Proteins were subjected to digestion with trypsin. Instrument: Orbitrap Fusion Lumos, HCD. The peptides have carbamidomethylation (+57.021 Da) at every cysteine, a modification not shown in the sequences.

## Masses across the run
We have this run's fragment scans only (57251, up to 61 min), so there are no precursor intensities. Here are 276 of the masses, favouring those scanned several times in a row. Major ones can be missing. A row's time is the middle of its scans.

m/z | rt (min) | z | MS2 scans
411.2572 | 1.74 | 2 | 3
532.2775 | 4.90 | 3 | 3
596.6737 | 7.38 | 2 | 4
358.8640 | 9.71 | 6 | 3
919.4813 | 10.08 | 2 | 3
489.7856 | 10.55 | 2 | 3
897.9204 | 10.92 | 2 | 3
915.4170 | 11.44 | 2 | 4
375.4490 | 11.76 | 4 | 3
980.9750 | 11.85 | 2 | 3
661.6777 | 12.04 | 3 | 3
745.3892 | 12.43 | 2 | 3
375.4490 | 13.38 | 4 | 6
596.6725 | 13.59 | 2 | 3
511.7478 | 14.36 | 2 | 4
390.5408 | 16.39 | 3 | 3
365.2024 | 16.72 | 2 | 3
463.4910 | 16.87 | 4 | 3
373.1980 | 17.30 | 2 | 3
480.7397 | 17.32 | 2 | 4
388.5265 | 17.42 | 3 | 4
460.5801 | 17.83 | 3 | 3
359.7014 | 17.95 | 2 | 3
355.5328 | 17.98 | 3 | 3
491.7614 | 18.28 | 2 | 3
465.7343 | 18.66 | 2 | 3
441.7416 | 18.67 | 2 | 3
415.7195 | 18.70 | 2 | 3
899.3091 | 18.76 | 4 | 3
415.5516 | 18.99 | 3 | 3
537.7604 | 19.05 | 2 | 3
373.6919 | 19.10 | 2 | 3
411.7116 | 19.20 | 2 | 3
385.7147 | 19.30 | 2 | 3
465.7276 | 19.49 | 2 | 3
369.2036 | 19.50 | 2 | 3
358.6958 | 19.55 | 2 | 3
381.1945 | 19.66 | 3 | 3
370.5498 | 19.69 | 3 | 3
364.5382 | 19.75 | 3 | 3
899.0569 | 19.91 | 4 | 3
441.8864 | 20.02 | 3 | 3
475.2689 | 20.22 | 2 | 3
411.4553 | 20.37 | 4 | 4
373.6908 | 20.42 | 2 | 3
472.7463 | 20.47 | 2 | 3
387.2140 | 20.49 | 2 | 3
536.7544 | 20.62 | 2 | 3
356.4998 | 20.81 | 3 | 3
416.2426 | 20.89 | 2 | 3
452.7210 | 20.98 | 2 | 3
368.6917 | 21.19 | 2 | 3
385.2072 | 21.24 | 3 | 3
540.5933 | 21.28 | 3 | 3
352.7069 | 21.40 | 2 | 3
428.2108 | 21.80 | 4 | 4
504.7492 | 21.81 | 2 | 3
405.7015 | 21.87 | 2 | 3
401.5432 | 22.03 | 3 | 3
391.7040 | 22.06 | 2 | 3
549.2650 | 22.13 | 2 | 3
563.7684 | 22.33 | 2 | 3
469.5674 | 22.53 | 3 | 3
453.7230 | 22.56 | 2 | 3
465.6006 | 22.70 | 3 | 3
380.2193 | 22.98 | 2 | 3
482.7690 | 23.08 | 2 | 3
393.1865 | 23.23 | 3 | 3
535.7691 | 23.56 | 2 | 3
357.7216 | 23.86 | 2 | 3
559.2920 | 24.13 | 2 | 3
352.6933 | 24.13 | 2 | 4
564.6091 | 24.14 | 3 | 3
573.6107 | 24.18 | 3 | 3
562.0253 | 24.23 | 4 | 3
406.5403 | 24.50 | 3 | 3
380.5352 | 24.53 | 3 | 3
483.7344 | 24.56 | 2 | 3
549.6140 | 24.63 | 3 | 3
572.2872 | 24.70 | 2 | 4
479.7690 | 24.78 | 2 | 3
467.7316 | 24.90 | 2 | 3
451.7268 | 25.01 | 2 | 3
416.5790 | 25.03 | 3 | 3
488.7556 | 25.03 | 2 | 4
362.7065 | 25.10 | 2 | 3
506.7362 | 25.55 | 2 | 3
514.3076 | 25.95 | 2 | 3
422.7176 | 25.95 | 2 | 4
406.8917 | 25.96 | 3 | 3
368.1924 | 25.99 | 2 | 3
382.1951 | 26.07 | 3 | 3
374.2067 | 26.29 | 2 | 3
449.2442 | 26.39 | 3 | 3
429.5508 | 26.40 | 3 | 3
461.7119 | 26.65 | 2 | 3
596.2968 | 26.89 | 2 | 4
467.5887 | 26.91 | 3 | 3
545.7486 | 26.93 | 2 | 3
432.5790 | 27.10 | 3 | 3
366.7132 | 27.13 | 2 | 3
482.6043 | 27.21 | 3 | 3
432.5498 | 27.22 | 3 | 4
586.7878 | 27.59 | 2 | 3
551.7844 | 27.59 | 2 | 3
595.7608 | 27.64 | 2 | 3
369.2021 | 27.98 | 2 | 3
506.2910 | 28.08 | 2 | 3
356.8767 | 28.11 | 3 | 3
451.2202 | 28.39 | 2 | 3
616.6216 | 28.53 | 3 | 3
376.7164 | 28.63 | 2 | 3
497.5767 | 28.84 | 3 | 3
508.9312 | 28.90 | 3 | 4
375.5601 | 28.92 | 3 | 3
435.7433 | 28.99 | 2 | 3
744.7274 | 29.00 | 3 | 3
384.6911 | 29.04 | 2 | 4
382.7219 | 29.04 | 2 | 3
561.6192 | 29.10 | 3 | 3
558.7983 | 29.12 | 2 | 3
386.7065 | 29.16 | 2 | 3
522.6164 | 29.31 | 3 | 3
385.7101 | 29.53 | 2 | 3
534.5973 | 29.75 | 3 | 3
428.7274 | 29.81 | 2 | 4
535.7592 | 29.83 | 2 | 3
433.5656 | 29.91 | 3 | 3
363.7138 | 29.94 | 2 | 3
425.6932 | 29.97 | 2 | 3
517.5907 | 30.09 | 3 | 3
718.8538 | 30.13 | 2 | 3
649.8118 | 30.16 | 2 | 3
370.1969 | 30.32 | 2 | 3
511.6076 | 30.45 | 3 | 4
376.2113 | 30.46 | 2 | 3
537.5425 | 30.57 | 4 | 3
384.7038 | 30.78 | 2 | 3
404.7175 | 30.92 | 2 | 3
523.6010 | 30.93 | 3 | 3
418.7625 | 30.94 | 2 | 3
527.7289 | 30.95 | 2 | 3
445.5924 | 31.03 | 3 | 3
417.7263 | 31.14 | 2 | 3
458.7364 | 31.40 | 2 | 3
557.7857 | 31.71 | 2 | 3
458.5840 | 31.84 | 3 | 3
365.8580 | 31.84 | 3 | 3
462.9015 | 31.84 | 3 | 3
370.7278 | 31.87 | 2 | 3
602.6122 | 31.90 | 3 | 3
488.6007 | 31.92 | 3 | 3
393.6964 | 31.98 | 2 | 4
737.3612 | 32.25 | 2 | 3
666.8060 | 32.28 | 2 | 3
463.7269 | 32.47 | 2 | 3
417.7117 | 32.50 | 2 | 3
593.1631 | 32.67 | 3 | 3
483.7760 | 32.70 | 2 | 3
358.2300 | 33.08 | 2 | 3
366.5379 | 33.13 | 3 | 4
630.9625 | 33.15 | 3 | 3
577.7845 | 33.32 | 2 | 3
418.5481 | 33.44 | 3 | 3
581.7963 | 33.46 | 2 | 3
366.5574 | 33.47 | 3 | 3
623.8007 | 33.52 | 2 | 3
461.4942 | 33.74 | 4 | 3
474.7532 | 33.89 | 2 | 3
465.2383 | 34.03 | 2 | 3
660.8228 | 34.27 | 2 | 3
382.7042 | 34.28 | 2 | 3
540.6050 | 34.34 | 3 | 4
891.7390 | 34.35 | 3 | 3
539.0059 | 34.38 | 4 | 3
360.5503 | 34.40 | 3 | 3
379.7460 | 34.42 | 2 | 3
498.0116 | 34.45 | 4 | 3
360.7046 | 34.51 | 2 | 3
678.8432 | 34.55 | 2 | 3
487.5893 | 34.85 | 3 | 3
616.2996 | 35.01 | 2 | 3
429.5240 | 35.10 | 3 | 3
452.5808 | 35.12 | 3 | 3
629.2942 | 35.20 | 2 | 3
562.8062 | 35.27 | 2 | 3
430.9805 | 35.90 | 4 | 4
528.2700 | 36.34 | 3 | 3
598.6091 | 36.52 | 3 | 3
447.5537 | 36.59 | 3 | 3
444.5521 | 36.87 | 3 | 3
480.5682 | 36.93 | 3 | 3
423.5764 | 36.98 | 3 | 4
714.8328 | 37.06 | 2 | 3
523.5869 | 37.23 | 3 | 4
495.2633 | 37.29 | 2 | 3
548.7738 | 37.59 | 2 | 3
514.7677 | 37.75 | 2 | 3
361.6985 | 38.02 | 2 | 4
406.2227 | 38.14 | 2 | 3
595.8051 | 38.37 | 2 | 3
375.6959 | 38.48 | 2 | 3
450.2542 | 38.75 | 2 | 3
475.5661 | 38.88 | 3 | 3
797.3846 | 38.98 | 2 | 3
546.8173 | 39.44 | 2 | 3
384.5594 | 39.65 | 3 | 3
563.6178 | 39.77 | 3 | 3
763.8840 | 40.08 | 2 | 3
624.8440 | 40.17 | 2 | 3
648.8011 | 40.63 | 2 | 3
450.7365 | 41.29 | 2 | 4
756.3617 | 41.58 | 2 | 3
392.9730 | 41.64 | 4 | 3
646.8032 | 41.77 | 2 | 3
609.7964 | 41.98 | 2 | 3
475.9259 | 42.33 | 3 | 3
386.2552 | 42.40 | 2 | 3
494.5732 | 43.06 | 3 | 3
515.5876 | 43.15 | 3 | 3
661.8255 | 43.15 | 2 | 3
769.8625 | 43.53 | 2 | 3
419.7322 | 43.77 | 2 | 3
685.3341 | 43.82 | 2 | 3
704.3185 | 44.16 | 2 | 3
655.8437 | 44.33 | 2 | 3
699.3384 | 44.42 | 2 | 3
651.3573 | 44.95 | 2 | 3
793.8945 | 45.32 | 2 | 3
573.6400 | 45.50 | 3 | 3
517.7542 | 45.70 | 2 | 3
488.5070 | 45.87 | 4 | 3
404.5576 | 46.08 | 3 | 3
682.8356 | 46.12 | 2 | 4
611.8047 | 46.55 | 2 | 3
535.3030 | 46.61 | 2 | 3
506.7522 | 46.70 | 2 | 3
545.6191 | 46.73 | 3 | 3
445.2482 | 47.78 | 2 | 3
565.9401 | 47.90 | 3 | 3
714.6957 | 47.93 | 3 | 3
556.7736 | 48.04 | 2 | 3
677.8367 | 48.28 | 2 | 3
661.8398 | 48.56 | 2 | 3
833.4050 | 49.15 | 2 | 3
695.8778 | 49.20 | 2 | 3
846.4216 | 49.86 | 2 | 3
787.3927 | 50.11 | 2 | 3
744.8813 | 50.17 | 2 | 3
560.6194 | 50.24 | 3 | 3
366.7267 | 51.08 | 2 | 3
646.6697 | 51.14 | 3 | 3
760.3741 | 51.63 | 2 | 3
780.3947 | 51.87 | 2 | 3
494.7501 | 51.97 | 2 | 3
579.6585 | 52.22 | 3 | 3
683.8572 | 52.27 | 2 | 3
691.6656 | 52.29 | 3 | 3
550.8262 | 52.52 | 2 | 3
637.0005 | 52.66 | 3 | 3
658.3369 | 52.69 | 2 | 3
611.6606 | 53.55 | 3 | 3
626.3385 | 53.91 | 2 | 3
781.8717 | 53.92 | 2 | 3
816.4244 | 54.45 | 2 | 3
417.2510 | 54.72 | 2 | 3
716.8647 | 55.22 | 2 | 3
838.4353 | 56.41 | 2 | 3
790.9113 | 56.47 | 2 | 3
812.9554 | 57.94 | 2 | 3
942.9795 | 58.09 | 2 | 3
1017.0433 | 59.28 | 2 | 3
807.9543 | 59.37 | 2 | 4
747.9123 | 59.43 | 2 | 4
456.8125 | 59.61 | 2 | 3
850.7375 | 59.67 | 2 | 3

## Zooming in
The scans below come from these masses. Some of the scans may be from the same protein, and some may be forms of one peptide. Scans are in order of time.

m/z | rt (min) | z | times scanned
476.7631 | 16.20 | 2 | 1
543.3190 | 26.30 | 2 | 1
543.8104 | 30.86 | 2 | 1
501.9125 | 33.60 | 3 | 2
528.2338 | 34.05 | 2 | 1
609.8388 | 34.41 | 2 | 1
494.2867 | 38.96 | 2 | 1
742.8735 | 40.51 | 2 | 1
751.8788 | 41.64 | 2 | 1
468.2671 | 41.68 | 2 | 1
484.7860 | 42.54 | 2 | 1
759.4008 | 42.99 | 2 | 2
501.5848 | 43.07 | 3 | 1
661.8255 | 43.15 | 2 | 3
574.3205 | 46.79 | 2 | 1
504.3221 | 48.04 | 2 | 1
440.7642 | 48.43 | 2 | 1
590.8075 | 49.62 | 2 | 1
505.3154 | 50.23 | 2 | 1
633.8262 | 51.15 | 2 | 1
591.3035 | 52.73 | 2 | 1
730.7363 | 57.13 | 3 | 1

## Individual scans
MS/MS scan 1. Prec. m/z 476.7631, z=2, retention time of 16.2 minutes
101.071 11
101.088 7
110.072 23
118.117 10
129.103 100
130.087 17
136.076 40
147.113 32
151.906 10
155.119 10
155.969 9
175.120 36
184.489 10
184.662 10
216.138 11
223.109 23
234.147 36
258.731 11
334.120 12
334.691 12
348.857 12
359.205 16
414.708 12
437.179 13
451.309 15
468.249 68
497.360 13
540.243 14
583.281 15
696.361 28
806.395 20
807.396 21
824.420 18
Fragment assignments: 147.113 -> y1+ +K, 234.147 -> y2+ +S, 468.249 -> y4+ +AY, 583.281 -> y5+ +D, 696.361 -> y6+ +L, 824.420 -> y7+ +Q, 129.103 -> y1-H2O+, 130.087 -> y1-NH3+, 216.138 -> y2-H2O+, 807.396 -> y7-NH3+, 101.071 -> imm. Q, 136.076 -> imm. Y
Best hit: KQLDAYSK - confident

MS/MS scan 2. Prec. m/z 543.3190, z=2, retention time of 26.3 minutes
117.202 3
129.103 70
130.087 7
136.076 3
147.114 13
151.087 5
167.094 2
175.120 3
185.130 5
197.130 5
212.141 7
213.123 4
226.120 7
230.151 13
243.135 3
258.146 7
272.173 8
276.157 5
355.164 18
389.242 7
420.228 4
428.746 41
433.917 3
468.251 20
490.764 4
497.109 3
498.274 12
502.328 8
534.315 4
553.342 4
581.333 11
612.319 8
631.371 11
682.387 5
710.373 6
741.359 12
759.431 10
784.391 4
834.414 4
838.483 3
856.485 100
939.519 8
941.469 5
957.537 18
Fragment assignments: 147.114 -> y1+ +K, 276.157 -> y2+ +E, 389.242 -> y3+ +I, 502.328 -> y4+ +I, 631.371 -> y5+ +E, 759.431 -> y6+ +Q, 856.485 -> y7+ +P, 428.746 -> y7++, 957.537 -> y8+ +T, 230.151 -> b2+ +KT, 939.519 -> b8+, 129.103 -> y1-H2O+, 130.087 -> y1-NH3+, 258.146 -> y2-H2O+, 838.483 -> y7-H2O+, 420.228 -> y7-NH3++, 212.141 -> b2-H2O+, 213.123 -> b2-NH3+, 534.315 -> p-H2O++, 226.120 -> int(PQ), 243.135 -> int(EI), 355.164 -> int(PQE), 468.251 -> int(PQEI), 581.333 -> int(PQEII), 710.373 -> int(PQEIIE)
Best hit: KTPQEIIEK - confident

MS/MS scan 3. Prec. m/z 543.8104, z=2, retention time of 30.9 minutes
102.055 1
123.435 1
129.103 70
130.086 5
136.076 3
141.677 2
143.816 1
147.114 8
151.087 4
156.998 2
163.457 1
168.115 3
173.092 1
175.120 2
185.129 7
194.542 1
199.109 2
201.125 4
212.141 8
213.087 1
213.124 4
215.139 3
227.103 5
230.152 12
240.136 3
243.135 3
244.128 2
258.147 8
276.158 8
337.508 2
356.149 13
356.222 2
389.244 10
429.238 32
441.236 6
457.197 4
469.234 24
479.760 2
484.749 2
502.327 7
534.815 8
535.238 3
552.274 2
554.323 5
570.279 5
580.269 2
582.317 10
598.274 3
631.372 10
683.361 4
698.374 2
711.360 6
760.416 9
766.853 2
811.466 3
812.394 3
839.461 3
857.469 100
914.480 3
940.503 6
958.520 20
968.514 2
Compared with scan 2, the neutral mass is about 0.98 Da heavier. Recurring here: scan 2's b2+, y1+, y2+, y3+, y4+ and y5+. Moved by the same mass, divided by the ion's charge: scan 2's b8+ to 940.503, y6+ to 760.416, y7+ to 857.469, y7++ to 429.238, y8+ to 958.520.
Fragment assignments: 147.114 -> y1+ +K, 276.158 -> y2+ +E, 389.244 -> y3+ +I, 502.327 -> y4+ +I, 631.372 -> y5+ +E, 760.416 -> y6+ +Q(deam), 857.469 -> y7+ +P, 429.238 -> y7++, 958.520 -> y8+ +T, 479.760 -> y8++, 230.152 -> b2+ +KT, 698.374 -> b6+, 811.466 -> b7+ +I, 940.503 -> b8+ +E, 129.103 -> y1-H2O+, 130.086 -> y1-NH3+, 258.147 -> y2-H2O+, 839.461 -> y7-H2O+, 212.141 -> b2-H2O+, 213.124 -> b2-NH3+, 199.109 -> int(TP), 215.139 -> int(EI-CO), 227.103 -> int(PQ(deam)), 243.135 -> int(EI), 356.149 -> int(PQ(deam)E), 356.222 -> int(EII), 457.197 -> int(TPQ(deam)E), 469.234 -> int(PQ(deam)EI), 582.317 -> int(PQ(deam)EII), 711.360 -> int(PQ(deam)EIIE), 102.055 -> imm. E
Best hit: KTPQ(deam)EIIEK - confident

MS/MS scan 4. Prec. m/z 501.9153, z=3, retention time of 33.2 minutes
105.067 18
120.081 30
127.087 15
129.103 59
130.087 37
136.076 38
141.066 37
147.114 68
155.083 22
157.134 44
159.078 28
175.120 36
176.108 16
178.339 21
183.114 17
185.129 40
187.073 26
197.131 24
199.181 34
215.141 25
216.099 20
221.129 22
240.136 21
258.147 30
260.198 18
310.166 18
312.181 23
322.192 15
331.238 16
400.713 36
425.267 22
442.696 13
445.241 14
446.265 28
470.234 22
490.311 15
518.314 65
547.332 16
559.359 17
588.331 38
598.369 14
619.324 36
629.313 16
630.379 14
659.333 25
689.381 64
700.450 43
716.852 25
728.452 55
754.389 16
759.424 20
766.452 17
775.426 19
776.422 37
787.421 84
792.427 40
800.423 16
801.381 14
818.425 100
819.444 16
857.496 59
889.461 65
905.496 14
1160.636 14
Fragment assignments: 147.114 -> y1+ +K, 260.198 -> y2+ +I, 331.238 -> y3+ +A, 446.265 -> y4+ +N(deam), 559.359 -> y5+ +I, 630.379 -> y6+ +A, 759.424 -> y7+ +E, 659.333 -> y12++, 716.852 -> y13++ +D, 187.073 -> b2+ +AD, 129.103 -> y1-H2O+, 130.087 -> y1-NH3+, 159.078 -> a2+, 216.099 -> a3+
Best hit: ADGEDEKEAIN(deam)AIK - confident

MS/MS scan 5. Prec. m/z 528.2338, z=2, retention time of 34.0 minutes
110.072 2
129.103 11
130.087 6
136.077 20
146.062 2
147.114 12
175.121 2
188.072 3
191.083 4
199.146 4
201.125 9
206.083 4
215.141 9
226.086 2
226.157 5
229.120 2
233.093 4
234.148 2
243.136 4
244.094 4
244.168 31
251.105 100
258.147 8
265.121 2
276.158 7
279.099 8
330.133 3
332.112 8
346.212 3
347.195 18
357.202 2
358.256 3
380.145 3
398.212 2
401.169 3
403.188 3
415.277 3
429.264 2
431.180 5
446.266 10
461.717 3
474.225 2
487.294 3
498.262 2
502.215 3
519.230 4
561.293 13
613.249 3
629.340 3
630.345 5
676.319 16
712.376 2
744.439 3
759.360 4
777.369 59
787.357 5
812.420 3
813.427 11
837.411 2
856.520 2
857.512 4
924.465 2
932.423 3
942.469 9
Fragment assignments: 147.114 -> y1+ +K, 276.158 -> y2+ +E, 347.195 -> y3+ +A, 446.266 -> y4+ +V, 561.293 -> y5+ +D, 676.319 -> y6+ +D, 777.369 -> y7+ +T, 279.099 -> b2+ +DY, 380.145 -> b3+ +T, 129.103 -> y1-H2O+, 130.087 -> y1-NH3+, 258.147 -> y2-H2O+, 759.360 -> y7-H2O+, 461.717 -> y8-H2O++, 251.105 -> a2+, 519.230 -> p-H2O++, 265.121 -> int(YT), 330.133 -> int(DDV), 332.112 -> int(TDD), 401.169 -> int(DDVA), 431.180 -> int(TDDV), 136.077 -> imm. Y
Best hit: DYTDDVAEK - confident

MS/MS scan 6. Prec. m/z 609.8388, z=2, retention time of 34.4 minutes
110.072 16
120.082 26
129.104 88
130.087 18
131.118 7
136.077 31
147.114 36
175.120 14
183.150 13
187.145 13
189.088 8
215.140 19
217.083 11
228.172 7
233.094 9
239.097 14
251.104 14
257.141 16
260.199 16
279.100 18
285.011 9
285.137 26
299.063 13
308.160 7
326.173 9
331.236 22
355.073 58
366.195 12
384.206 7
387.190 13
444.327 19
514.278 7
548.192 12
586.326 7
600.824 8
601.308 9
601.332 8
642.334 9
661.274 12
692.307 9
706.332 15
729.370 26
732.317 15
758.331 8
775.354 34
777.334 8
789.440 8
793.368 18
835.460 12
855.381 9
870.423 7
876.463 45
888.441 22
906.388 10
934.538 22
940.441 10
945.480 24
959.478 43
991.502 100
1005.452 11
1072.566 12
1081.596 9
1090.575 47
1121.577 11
Fragment assignments: 147.114 -> y1+ +K, 260.199 -> y2+ +I, 331.236 -> y3+ +A, 444.327 -> y4+ +I, 789.440 -> y7+ +TED, 876.463 -> y8+ +S, 991.502 -> y9+ +D, 1090.575 -> y10+ +V, 228.172 -> b2+ +KV, 775.354 -> b7+, 888.441 -> b8+ +I, 959.478 -> b9+ +A, 1072.566 -> b10+ +I, 129.104 -> y1-H2O+, 130.087 -> y1-NH3+, 326.173 -> b3-NH3+, 257.141 -> b5-H2O++, 758.331 -> b7-NH3+, 870.423 -> b8-H2O+, 600.824 -> p-H2O++, 601.332 -> p-NH3++, 189.088 -> int(ST)
Best hit: KVDSTEDIAIK - confident

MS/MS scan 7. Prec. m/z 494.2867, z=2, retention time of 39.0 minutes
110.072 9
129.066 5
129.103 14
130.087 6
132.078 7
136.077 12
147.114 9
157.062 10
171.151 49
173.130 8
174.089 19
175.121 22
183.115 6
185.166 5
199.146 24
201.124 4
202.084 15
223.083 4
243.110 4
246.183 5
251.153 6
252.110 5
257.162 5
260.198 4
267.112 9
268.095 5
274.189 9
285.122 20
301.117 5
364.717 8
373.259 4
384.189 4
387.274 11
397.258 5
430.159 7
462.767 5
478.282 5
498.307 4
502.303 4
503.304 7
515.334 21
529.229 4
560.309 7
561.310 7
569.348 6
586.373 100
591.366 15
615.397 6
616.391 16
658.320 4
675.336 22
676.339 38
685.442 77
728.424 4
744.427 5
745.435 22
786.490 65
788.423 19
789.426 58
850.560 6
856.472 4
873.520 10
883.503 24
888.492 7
Fragment assignments: 175.121 -> y1+ +R, 274.189 -> y2+ +V, 387.274 -> y3+ +I, 515.334 -> y4+ +Q, 586.373 -> y5+ +A, 685.442 -> y6+ +V, 786.490 -> y7+ +T, 873.520 -> y8+ +S, 202.084 -> b2+ +NS, 257.162 -> y2-NH3+, 498.307 -> y4-NH3+, 569.348 -> y5-NH3+, 285.122 -> b3-H2O+, 384.189 -> b4-H2O+, 174.089 -> a2+, 173.130 -> int(TV-CO), 183.115 -> int(TV-H2O), 201.124 -> int(TV)
Best hit: NSTVAQIVR - confident
Probable co-eluting peptide: HNLLLHLK, charge 2, m/z 494.31; its peaks: 147.114 -> y1+, 252.110 -> b2+, 260.198 -> y2+, 397.258 -> y3+, 478.282 -> b4+, 591.366 -> b5+, 728.424 -> b6+, 850.560 -> y7+

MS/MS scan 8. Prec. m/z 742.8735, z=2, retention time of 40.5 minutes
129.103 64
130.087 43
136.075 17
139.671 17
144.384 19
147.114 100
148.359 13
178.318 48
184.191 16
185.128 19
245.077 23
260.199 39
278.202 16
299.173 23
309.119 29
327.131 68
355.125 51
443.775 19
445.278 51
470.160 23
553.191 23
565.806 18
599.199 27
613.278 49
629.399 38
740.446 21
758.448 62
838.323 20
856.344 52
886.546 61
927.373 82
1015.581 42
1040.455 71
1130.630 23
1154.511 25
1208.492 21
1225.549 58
Fragment assignments: 147.114 -> y1+ +K, 260.199 -> y2+ +I, 445.278 -> y4+ +NA, 629.399 -> y6+ +AI, 758.448 -> y7+ +E, 886.546 -> y8+ +K, 443.775 -> y8++, 1015.581 -> y9+ +E, 1130.630 -> y10+ +D, 565.806 -> y10++, 355.125 -> b4+, 470.160 -> b5+ +D, 599.199 -> b6+ +E, 856.344 -> b8+ +KE, 927.373 -> b9+ +A, 1040.455 -> b10+ +I, 1154.511 -> b11+ +N, 1225.549 -> b12+ +A, 613.278 -> b12++, 129.103 -> y1-H2O+, 130.087 -> y1-NH3+, 740.446 -> y7-H2O+, 838.323 -> b8-H2O+, 1208.492 -> b12-NH3+, 327.131 -> a4+, 245.077 -> int(ED), 299.173 -> int(AIN)
Best hit: AD(-h2o)GEDEKEAINAIK - likely or ADGE(-h2o)DEKEAINAIK - unlikely

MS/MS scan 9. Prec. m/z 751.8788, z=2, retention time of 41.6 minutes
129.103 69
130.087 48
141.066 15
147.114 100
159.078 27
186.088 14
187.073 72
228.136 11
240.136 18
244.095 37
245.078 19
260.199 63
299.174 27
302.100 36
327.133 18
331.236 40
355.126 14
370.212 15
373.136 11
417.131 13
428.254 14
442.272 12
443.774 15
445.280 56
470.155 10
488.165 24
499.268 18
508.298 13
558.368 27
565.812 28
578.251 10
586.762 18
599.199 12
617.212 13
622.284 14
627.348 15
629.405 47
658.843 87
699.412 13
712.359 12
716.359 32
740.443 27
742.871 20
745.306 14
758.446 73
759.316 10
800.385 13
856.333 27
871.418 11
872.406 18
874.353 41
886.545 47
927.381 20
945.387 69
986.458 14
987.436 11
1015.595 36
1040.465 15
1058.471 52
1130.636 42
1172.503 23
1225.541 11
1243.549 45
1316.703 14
Relative to scan 4, the neutral mass is about 0.98 Da lighter. The peaks in common include that scan's b2+, y1+, y2+ and y3+. Moved by the same mass, divided by the ion's charge: that scan's y4+ to 445.280, y5+ to 558.368, y6+ to 629.405, y7+ to 758.446, y12++ to 658.843.
Fragment assignments: 147.114 -> y1+ +K, 260.199 -> y2+ +I, 331.236 -> y3+ +A, 445.280 -> y4+ +N, 558.368 -> y5+ +I, 629.405 -> y6+ +A, 758.446 -> y7+ +E, 886.545 -> y8+ +K, 443.774 -> y8++, 1015.595 -> y9+ +E, 508.298 -> y9++, 565.812 -> y10++ +D, 658.843 -> y12++ +GE, 716.359 -> y13++ +D, 187.073 -> b2+ +AD, 244.095 -> b3+ +G, 373.136 -> b4+ +E, 488.165 -> b5+ +D, 617.212 -> b6+ +E, 745.306 -> b7+ +K, 874.353 -> b8+ +E, 945.387 -> b9+ +A, 1058.471 -> b10+ +I, 1172.503 -> b11+ +N, 586.762 -> b11++, 1243.549 -> b12+ +A, 622.284 -> b12++, 129.103 -> y1-H2O+, 130.087 -> y1-NH3+, 428.254 -> y4-NH3+, 740.443 -> y7-H2O+, 355.126 -> b4-H2O+, 470.155 -> b5-H2O+, 599.199 -> b6-H2O+, 856.333 -> b8-H2O+, 927.381 -> b9-H2O+, 1040.465 -> b10-H2O+, 578.251 -> b11-NH3++, 1225.541 -> b12-H2O+, 159.078 -> a2+, 742.871 -> p-H2O++, 186.088 -> int(NA), 228.136 -> int(IN), 245.078 -> int(ED), 299.174 -> int(AIN), 302.100 -> int(DGE), 370.212 -> int(AINA), 417.131 -> int(DGED), 442.272 -> int(KEAI)
Best hit: ADGEDEKEAINAIK - confident

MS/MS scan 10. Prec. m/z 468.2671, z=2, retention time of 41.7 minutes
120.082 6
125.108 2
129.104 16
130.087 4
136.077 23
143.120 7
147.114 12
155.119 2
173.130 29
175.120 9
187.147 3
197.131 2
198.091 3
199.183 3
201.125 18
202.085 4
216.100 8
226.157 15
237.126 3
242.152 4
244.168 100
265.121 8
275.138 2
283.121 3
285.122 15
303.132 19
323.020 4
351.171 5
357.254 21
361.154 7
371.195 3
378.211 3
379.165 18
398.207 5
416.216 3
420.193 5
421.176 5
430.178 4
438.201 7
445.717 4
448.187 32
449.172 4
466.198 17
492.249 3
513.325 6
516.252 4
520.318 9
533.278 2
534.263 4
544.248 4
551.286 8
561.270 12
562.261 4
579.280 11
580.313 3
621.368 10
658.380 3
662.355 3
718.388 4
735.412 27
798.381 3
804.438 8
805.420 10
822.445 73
Fragment assignments: 147.114 -> y1+ +K, 244.168 -> y2+ +P, 357.254 -> y3+ +L, 520.318 -> y4+ +Y, 621.368 -> y5+ +T, 735.412 -> y6+ +N, 822.445 -> y7+ +S, 201.125 -> b2+ +IS, 416.216 -> b4+ +NT, 579.280 -> b5+ +Y, 129.104 -> y1-H2O+, 130.087 -> y1-NH3+, 226.157 -> y2-H2O+, 718.388 -> y6-NH3+, 804.438 -> y7-H2O+, 805.420 -> y7-NH3+, 398.207 -> b4-H2O+, 561.270 -> b5-H2O+, 562.261 -> b5-NH3+, 173.130 -> a2+, 551.286 -> a5+, 198.091 -> int(NT-H2O), 202.085 -> int(SN), 216.100 -> int(NT), 237.126 -> int(TY-CO), 265.121 -> int(TY), 285.122 -> int(SNT-H2O), 303.132 -> int(SNT), 361.154 -> int(NTY-H2O), 379.165 -> int(NTY), 466.198 -> int(SNTY), 492.249 -> int(NTYL), 136.077 -> imm. Y
Best hit: ISNTYLPK - confident

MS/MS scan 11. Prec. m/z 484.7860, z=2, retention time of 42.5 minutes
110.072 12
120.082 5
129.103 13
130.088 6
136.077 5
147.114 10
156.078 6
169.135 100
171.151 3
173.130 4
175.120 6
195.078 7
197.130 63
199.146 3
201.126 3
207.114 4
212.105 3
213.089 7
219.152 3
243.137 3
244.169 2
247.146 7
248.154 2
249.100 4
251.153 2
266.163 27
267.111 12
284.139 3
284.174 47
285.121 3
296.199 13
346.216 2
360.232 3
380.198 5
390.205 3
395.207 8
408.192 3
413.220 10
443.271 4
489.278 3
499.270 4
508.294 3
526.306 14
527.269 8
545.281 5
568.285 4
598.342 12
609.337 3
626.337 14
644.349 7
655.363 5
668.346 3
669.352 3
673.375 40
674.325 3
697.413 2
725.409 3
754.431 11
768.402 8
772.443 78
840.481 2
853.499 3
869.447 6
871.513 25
Fragment assignments: 147.114 -> y1+ +K, 284.174 -> y2+ +H, 413.220 -> y3+ +E, 526.306 -> y4+ +L, 673.375 -> y5+ +F, 772.443 -> y6+ +V, 871.513 -> y7+ +V, 197.130 -> b2+ +PV, 296.199 -> b3+ +V, 443.271 -> b4+ +F, 129.103 -> y1-H2O+, 130.088 -> y1-NH3+, 266.163 -> y2-H2O+, 395.207 -> y3-H2O+, 508.294 -> y4-H2O+, 655.363 -> y5-H2O+, 754.431 -> y6-H2O+, 853.499 -> y7-H2O+, 169.135 -> a2+, 171.151 -> int(VV-CO), 199.146 -> int(VV), 219.152 -> int(VF-CO), 243.137 -> int(LE), 247.146 -> int(VF), 249.100 -> int(EH-H2O), 267.111 -> int(EH), 346.216 -> int(VVF), 360.232 -> int(VFL), 380.198 -> int(LEH), 390.205 -> int(FLE), 489.278 -> int(VFLE), 527.269 -> int(FLEH), 110.072 -> imm. H, 120.082 -> imm. F
Best hit: PVVFLEHK - confident

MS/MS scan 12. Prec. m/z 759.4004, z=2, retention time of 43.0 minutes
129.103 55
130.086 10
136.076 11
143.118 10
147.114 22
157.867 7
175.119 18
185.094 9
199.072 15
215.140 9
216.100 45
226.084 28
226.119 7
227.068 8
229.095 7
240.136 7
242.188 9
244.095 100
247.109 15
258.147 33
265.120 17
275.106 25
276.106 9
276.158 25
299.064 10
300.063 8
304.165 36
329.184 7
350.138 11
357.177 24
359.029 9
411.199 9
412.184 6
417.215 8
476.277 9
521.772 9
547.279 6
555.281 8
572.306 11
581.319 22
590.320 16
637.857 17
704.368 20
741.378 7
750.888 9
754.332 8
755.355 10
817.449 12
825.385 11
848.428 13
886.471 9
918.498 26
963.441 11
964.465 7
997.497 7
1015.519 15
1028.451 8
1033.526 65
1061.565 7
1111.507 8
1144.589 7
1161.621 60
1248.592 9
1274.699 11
Fragment assignments: 147.114 -> y1+ +K, 276.158 -> y2+ +E, 476.277 -> y4+ +SI, 590.320 -> y5+ +N, 704.368 -> y6+ +N, 817.449 -> y7+ +L, 918.498 -> y8+ +T, 1033.526 -> y9+ +D, 1161.621 -> y10+ +K, 581.319 -> y10++, 1274.699 -> y11+ +I, 637.857 -> y11++, 244.095 -> b2+ +NE, 357.177 -> b3+ +I, 521.772 -> b9++, 129.103 -> y1-H2O+, 130.086 -> y1-NH3+, 258.147 -> y2-H2O+, 572.306 -> y5-H2O+, 1015.519 -> y9-H2O+, 1144.589 -> y10-NH3+, 226.084 -> b2-H2O+, 227.068 -> b2-NH3+, 216.100 -> a2+, 329.184 -> a3+, 750.888 -> p-NH3++, 215.140 -> int(TL), 229.095 -> int(NN), 242.188 -> int(IK)
Best hit: NEIKDTLNNSIEK - confident

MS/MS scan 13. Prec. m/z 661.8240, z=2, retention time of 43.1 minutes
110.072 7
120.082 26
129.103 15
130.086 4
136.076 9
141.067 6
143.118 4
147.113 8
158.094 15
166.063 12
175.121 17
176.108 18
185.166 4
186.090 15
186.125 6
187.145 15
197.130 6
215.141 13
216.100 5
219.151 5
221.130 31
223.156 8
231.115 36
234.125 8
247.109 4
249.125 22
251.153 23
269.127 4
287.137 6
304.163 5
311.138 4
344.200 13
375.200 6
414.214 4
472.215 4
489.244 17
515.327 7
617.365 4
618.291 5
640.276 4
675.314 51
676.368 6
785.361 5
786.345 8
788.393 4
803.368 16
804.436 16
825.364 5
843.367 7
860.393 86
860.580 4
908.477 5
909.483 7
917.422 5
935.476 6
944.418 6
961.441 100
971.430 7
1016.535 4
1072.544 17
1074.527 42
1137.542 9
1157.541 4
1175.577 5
Fragment assignments: 175.121 -> y1+ +R, 304.163 -> y2+ +Q(deam), 375.200 -> y3+ +A, 489.244 -> y4+ +N, 618.291 -> y5+ +E, 675.314 -> y6+ +G, 803.368 -> y7+ +Q, 860.393 -> y8+ +G, 961.441 -> y9+ +T, 1074.527 -> y10+ +L, 1175.577 -> y11+ +T, 249.125 -> b2+ +FT, 158.094 -> y1-NH3+, 287.137 -> y2-NH3+, 472.215 -> y4-NH3+, 785.361 -> y7-H2O+, 786.345 -> y7-NH3+, 843.367 -> y8-NH3+, 944.418 -> y9-NH3+, 231.115 -> b2-H2O+, 344.200 -> b3-H2O+, 221.130 -> a2+, 186.090 -> int(GQ), 187.145 -> int(TL-CO), 197.130 -> int(TL-H2O), 215.141 -> int(TL), 120.082 -> imm. F
Best hit: FTLTGQGENAQ(deam)R - confident

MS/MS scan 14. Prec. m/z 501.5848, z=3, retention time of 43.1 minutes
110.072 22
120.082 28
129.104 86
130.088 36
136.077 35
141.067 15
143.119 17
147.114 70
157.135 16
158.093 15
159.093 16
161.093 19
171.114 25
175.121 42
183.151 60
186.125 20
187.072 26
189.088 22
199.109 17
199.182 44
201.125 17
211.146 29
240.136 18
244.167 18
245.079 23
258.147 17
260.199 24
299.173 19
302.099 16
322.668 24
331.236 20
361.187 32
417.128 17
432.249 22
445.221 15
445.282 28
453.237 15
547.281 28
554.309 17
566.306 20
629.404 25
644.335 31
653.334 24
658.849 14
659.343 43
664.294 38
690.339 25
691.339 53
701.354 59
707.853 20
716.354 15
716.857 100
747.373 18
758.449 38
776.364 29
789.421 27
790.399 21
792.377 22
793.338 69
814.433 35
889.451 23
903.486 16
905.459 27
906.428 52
The same neutral mass as scan 9, in a different charge state. Shared peaks include that scan's y1+, y2+, y3+, y4+, y6+, y7+, y12++ and y13++.
Fragment assignments: 147.114 -> y1+ +K, 260.199 -> y2+ +I, 331.236 -> y3+ +A, 445.282 -> y4+ +N, 629.404 -> y6+ +AI, 758.449 -> y7+ +E, 658.849 -> y12++, 716.354 -> y13++ +D, 187.072 -> b2+ +AD, 129.104 -> y1-H2O+, 130.088 -> y1-NH3+, 707.853 -> y13-NH3++
Best hit: ADGEDEKEAINAIK - confident

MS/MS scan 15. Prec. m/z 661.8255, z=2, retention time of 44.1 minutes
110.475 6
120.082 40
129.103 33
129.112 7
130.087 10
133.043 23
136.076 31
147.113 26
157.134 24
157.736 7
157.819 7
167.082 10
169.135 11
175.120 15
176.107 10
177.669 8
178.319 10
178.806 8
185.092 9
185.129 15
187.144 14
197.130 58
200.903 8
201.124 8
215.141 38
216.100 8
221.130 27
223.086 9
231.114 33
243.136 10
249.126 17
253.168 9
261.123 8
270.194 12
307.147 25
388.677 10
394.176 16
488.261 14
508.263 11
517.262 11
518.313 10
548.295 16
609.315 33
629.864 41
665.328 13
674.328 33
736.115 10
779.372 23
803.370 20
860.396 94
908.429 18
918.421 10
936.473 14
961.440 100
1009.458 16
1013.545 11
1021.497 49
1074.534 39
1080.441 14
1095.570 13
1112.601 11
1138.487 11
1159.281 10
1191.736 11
The same precursor as scan 13. A modification may sit on another residue here, which would move the fragments between the two sites. The peaks in common include scan 13's b2+, y1+, y7+, y8+, y9+ and y10+.
Fragment assignments: 175.120 -> y1+ +R, 488.261 -> y4+ +NAQ, 674.328 -> y6+ +GE, 803.370 -> y7+ +Q(deam), 860.396 -> y8+ +G, 961.440 -> y9+ +T, 1074.534 -> y10+ +L, 249.126 -> b2+ +FT, 231.114 -> b2-H2O+, 221.130 -> a2+, 120.082 -> imm. F
Best hit: FTLTGQ(deam)GENAQR - confident

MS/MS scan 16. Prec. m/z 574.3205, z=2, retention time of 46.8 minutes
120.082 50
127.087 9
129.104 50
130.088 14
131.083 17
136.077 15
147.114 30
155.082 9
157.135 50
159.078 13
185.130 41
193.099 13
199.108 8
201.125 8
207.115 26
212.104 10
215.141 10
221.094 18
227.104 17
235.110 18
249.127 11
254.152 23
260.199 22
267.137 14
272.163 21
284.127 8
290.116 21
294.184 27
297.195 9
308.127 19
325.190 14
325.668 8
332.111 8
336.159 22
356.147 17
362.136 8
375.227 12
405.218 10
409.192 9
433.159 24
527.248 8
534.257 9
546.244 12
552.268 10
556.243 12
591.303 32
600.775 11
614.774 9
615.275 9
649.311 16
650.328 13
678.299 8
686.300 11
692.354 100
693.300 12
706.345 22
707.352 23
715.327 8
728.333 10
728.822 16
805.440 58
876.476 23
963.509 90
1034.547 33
Fragment assignments: 147.114 -> y1+ +K, 260.199 -> y2+ +L, 375.227 -> y3+ +D, 591.303 -> y5+ +SE, 692.354 -> y6+ +T, 805.440 -> y7+ +I, 876.476 -> y8+ +A, 963.509 -> y9+ +S, 1034.547 -> y10+ +A, 185.130 -> b2+ +LA, 272.163 -> b3+ +S, 129.104 -> y1-H2O+, 130.088 -> y1-NH3+, 254.152 -> b3-H2O+, 325.190 -> b4-H2O+, 157.135 -> a2+, 131.083 -> int(AS-CO), 159.078 -> int(AS), 215.141 -> int(IT), 332.111 -> int(SED), 433.159 -> int(TSED)
Best hit: LASAITSEDLK - confident

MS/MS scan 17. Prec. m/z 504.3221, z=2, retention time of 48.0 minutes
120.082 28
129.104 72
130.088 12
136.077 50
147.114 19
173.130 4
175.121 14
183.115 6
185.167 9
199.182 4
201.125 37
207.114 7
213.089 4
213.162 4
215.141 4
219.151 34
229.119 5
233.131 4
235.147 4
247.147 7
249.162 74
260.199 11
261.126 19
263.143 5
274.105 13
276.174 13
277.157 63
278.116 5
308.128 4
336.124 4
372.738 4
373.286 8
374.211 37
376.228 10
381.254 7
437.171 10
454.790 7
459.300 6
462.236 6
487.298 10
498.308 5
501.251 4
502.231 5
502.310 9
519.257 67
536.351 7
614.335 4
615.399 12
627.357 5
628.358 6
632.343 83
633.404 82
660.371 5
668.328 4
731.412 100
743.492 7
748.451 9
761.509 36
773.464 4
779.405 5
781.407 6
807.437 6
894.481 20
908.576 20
Fragment assignments: 147.114 -> y1+ +K, 260.199 -> y2+ +I, 373.286 -> y3+ +L, 536.351 -> y4+ +Y, 633.404 -> y5+ +P, 761.509 -> y6+ +K, 381.254 -> y6++, 908.576 -> y7+ +F, 454.790 -> y7++, 247.147 -> b2+ +VF, 748.451 -> b6+, 129.104 -> y1-H2O+, 130.088 -> y1-NH3+, 372.738 -> y6-NH3++, 219.151 -> a2+, 374.211 -> int(PYL), 487.298 -> int(PYLI), 502.310 -> int(KPYL), 120.082 -> imm. F, 136.077 -> imm. Y
Best hit: VFKPYLIK - confident

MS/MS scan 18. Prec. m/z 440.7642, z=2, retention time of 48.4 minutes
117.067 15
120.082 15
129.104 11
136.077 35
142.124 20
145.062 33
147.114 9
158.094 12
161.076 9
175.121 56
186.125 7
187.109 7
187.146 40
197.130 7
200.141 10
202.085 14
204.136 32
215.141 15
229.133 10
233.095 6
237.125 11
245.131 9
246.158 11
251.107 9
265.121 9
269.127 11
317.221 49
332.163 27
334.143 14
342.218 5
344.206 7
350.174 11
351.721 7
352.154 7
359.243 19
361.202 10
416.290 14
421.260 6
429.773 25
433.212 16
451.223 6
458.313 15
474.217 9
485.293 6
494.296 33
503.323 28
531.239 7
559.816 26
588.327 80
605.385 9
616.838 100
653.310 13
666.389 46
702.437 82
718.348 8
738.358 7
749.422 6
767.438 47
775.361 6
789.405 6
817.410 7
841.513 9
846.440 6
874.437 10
Fragment assignments: 147.114 -> y1+ +K, 204.136 -> y2+ +G, 317.221 -> y3+ +L, 416.290 -> y4+ +V, 503.323 -> y5+ +S, 666.389 -> y6+ +Y, 767.438 -> y7+ +T, 215.141 -> b2+ +IT, 129.104 -> y1-H2O+, 186.125 -> y2-H2O+, 187.109 -> y2-NH3+, 749.422 -> y7-H2O+, 197.130 -> b2-H2O+, 187.146 -> a2+, 332.163 -> int(YSV-H2O), 334.143 -> int(TYS-H2O), 350.174 -> int(YSV), 352.154 -> int(TYS), 451.223 -> int(TYSV), 136.077 -> imm. Y
Best hit: ITYSVLGK - confident
Probable co-eluting peptide: SGGMERPFVLAR, charge 3, m/z 440.57; its peaks: 145.062 -> b2+, 175.121 -> y1+, 202.085 -> b3+, 246.158 -> y2+, 359.243 -> y3+, 458.313 -> y4+, 605.385 -> y5+, 702.437 -> y6+

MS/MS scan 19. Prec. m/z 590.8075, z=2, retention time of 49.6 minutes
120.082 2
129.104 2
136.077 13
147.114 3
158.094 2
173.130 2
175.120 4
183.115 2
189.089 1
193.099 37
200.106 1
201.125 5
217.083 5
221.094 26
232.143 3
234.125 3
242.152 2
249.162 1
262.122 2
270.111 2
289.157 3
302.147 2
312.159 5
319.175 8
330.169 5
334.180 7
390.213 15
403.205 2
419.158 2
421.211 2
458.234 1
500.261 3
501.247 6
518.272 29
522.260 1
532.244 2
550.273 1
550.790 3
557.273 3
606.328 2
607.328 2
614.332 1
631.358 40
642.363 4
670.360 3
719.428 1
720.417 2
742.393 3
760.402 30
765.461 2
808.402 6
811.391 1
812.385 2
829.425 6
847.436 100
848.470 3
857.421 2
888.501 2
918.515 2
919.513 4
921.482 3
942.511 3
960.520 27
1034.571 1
Fragment assignments: 175.120 -> y1+ +R, 232.143 -> y2+ +G, 319.175 -> y3+ +S, 390.213 -> y4+ +A, 518.272 -> y5+ +Q, 631.358 -> y6+ +I, 760.402 -> y7+ +E, 847.436 -> y8+ +S, 960.520 -> y9+ +L, 221.094 -> b2+ +GY, 334.180 -> b3+ +L, 421.211 -> b4+ +S, 158.094 -> y1-NH3+, 302.147 -> y3-NH3+, 500.261 -> y5-H2O+, 501.247 -> y5-NH3+, 614.332 -> y6-NH3+, 742.393 -> y7-H2O+, 829.425 -> y8-H2O+, 942.511 -> y9-H2O+, 403.205 -> b4-H2O+, 532.244 -> b5-H2O+, 193.099 -> a2+, 173.130 -> int(LS-CO), 183.115 -> int(LS-H2O), 189.089 -> int(SE-CO), 200.106 -> int(QA), 201.125 -> int(LS), 217.083 -> int(SE), 242.152 -> int(IQ), 312.159 -> int(LSE-H2O), 330.169 -> int(LSE), 136.077 -> imm. Y
Best hit: GYLSEIQASGR - confident

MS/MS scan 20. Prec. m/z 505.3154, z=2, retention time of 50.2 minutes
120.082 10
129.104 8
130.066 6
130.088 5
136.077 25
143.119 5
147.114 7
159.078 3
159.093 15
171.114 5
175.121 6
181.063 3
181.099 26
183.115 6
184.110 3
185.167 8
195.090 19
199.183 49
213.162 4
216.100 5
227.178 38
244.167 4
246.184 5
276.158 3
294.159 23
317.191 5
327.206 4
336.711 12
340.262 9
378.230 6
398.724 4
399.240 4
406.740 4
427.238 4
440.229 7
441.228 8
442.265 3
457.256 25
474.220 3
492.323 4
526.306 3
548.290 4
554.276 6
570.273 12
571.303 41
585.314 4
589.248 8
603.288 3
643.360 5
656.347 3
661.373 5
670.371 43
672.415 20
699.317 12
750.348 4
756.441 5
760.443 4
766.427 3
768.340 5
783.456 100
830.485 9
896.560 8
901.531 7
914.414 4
Fragment assignments: 175.121 -> y1+ +R, 457.256 -> y4+ +PAN, 571.303 -> y5+ +N, 670.371 -> y6+ +V, 783.456 -> y7+ +L, 227.178 -> b2+ +II, 340.262 -> b3+ +L, 440.229 -> y4-NH3+, 554.276 -> y5-NH3+, 766.427 -> y7-NH3+, 199.183 -> a2+, 185.167 -> int(LV-CO), 213.162 -> int(LV), 327.206 -> int(LVN)
Best hit: IILVNPANR - confident

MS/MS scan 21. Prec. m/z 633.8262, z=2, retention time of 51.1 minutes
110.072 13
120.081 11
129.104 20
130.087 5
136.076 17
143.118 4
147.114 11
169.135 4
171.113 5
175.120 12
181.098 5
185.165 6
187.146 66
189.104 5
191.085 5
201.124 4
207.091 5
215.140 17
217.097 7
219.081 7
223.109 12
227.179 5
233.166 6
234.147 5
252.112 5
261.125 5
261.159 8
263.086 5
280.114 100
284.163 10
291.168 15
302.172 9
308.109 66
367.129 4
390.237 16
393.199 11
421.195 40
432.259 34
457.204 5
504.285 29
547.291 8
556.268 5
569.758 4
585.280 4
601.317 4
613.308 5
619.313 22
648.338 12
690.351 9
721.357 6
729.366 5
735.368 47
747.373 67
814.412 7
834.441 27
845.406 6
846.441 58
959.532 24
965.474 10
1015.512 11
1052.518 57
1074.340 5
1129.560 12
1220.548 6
Fragment assignments: 175.120 -> y1+ +R, 432.259 -> y4+ +GLS, 547.291 -> y5+ +N(deam), 648.338 -> y6+ +T, 735.368 -> y7+ +S, 834.441 -> y8+ +V, 965.474 -> y9+ +M, 1052.518 -> y10+ +S, 215.140 -> b2+ +TI, 302.172 -> b3+ +S, 619.313 -> b6+ +MVS, 284.163 -> b3-H2O+, 187.146 -> a2+
Best hit: TISMVSTN(deam)GLSR - confident

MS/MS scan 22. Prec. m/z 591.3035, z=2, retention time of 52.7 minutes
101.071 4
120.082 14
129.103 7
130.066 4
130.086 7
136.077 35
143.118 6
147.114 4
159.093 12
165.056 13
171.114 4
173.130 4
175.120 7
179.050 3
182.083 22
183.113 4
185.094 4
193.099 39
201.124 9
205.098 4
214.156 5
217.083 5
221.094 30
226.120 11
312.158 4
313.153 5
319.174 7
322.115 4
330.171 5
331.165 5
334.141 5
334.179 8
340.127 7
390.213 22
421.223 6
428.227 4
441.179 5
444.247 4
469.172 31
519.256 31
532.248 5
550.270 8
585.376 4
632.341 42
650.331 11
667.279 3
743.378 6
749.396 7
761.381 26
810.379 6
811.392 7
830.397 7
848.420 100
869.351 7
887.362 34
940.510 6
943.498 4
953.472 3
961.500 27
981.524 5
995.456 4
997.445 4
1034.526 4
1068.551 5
Against scan 19, this peptide measures about 0.99 Da heavier. Shared peaks include that scan's b2+, b3+, y1+, y3+ and y4+. Shifted by that mass: that scan's y5+ to 519.256, y6+ to 632.341, y7+ to 761.381, y8+ to 848.420, y9+ to 961.500.
Fragment assignments: 175.120 -> y1+ +R, 319.174 -> y3+ +SG, 390.213 -> y4+ +A, 519.256 -> y5+ +Q(deam), 632.341 -> y6+ +I, 761.381 -> y7+ +E, 848.420 -> y8+ +S, 961.500 -> y9+ +L, 221.094 -> b2+ +GY, 334.179 -> b3+ +L, 743.378 -> y7-H2O+, 943.498 -> y9-H2O+, 532.248 -> b5-H2O+, 193.099 -> a2+, 173.130 -> int(LS-CO), 183.113 -> int(LS-H2O), 201.124 -> int(LS), 217.083 -> int(SE), 312.158 -> int(LSE-H2O), 330.171 -> int(LSE), 136.077 -> imm. Y
Best hit: GYLSEIQ(deam)ASGR - probable

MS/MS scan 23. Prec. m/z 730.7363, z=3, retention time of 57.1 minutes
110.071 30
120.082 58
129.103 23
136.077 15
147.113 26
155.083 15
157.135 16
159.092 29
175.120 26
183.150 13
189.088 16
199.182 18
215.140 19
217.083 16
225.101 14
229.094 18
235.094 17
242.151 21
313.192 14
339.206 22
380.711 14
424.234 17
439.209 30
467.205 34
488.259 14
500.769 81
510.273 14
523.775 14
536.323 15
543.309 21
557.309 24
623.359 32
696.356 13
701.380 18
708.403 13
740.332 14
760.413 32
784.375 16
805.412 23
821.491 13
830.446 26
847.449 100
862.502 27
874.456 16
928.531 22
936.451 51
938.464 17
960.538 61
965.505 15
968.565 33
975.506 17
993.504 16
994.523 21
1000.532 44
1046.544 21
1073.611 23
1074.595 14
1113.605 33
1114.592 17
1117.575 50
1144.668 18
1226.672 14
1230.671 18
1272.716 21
Fragment assignments: 175.120 -> y1+ +R, 536.323 -> y4+ +LFT, 623.359 -> y5+ +S, 760.413 -> y6+ +H, 380.711 -> y6++, 847.449 -> y7+ +S, 424.234 -> y7++, 960.538 -> y8+ +I, 1073.611 -> y9+ +I, 1144.668 -> y10+ +A, 1272.716 -> y12+ +GA, 862.502 -> y17++, 467.205 -> b5+, 805.412 -> b9+, 975.506 -> b11+ +LG, 488.259 -> b11++, 1046.544 -> b12+ +A, 523.775 -> b12++, 1117.575 -> b13+ +A, 1230.671 -> b14+ +I, 225.101 -> b5-H2O++, 439.209 -> a5+, 155.083 -> int(PG), 242.151 -> int(GIA), 313.192 -> int(ALGA), 339.206 -> int(PGIA), 110.071 -> imm. H, 120.082 -> imm. F
Best hit: ANSGHPGIALGAAIISHSLFTR - confident

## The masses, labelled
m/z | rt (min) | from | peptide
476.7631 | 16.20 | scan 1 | KQLDAYSK
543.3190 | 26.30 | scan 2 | KTPQEIIEK
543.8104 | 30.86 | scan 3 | KTPQ(deam)EIIEK
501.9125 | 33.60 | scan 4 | ADGEDEKEAIN(deam)AIK
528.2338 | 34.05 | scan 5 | DYTDDVAEK
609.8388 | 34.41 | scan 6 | KVDSTEDIAIK
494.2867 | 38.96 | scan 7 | NSTVAQIVR
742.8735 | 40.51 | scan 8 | AD(-h2o)GEDEKEAINAIK (site uncertain)
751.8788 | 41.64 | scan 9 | ADGEDEKEAINAIK
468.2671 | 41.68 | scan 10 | ISNTYLPK
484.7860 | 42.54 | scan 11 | PVVFLEHK
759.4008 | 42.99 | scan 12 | NEIKDTLNNSIEK
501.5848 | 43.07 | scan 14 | ADGEDEKEAINAIK
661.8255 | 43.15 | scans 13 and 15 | FTLTGQGENAQ(deam)R
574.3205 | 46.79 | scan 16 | LASAITSEDLK
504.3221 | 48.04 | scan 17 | VFKPYLIK
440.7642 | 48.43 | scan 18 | ITYSVLGK
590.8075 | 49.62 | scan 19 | GYLSEIQASGR
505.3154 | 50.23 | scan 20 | IILVNPANR
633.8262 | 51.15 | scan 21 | TISMVSTN(deam)GLSR
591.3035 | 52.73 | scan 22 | GYLSEIQ(deam)ASGR
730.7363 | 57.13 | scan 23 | ANSGHPGIALGAAIISHSLFTR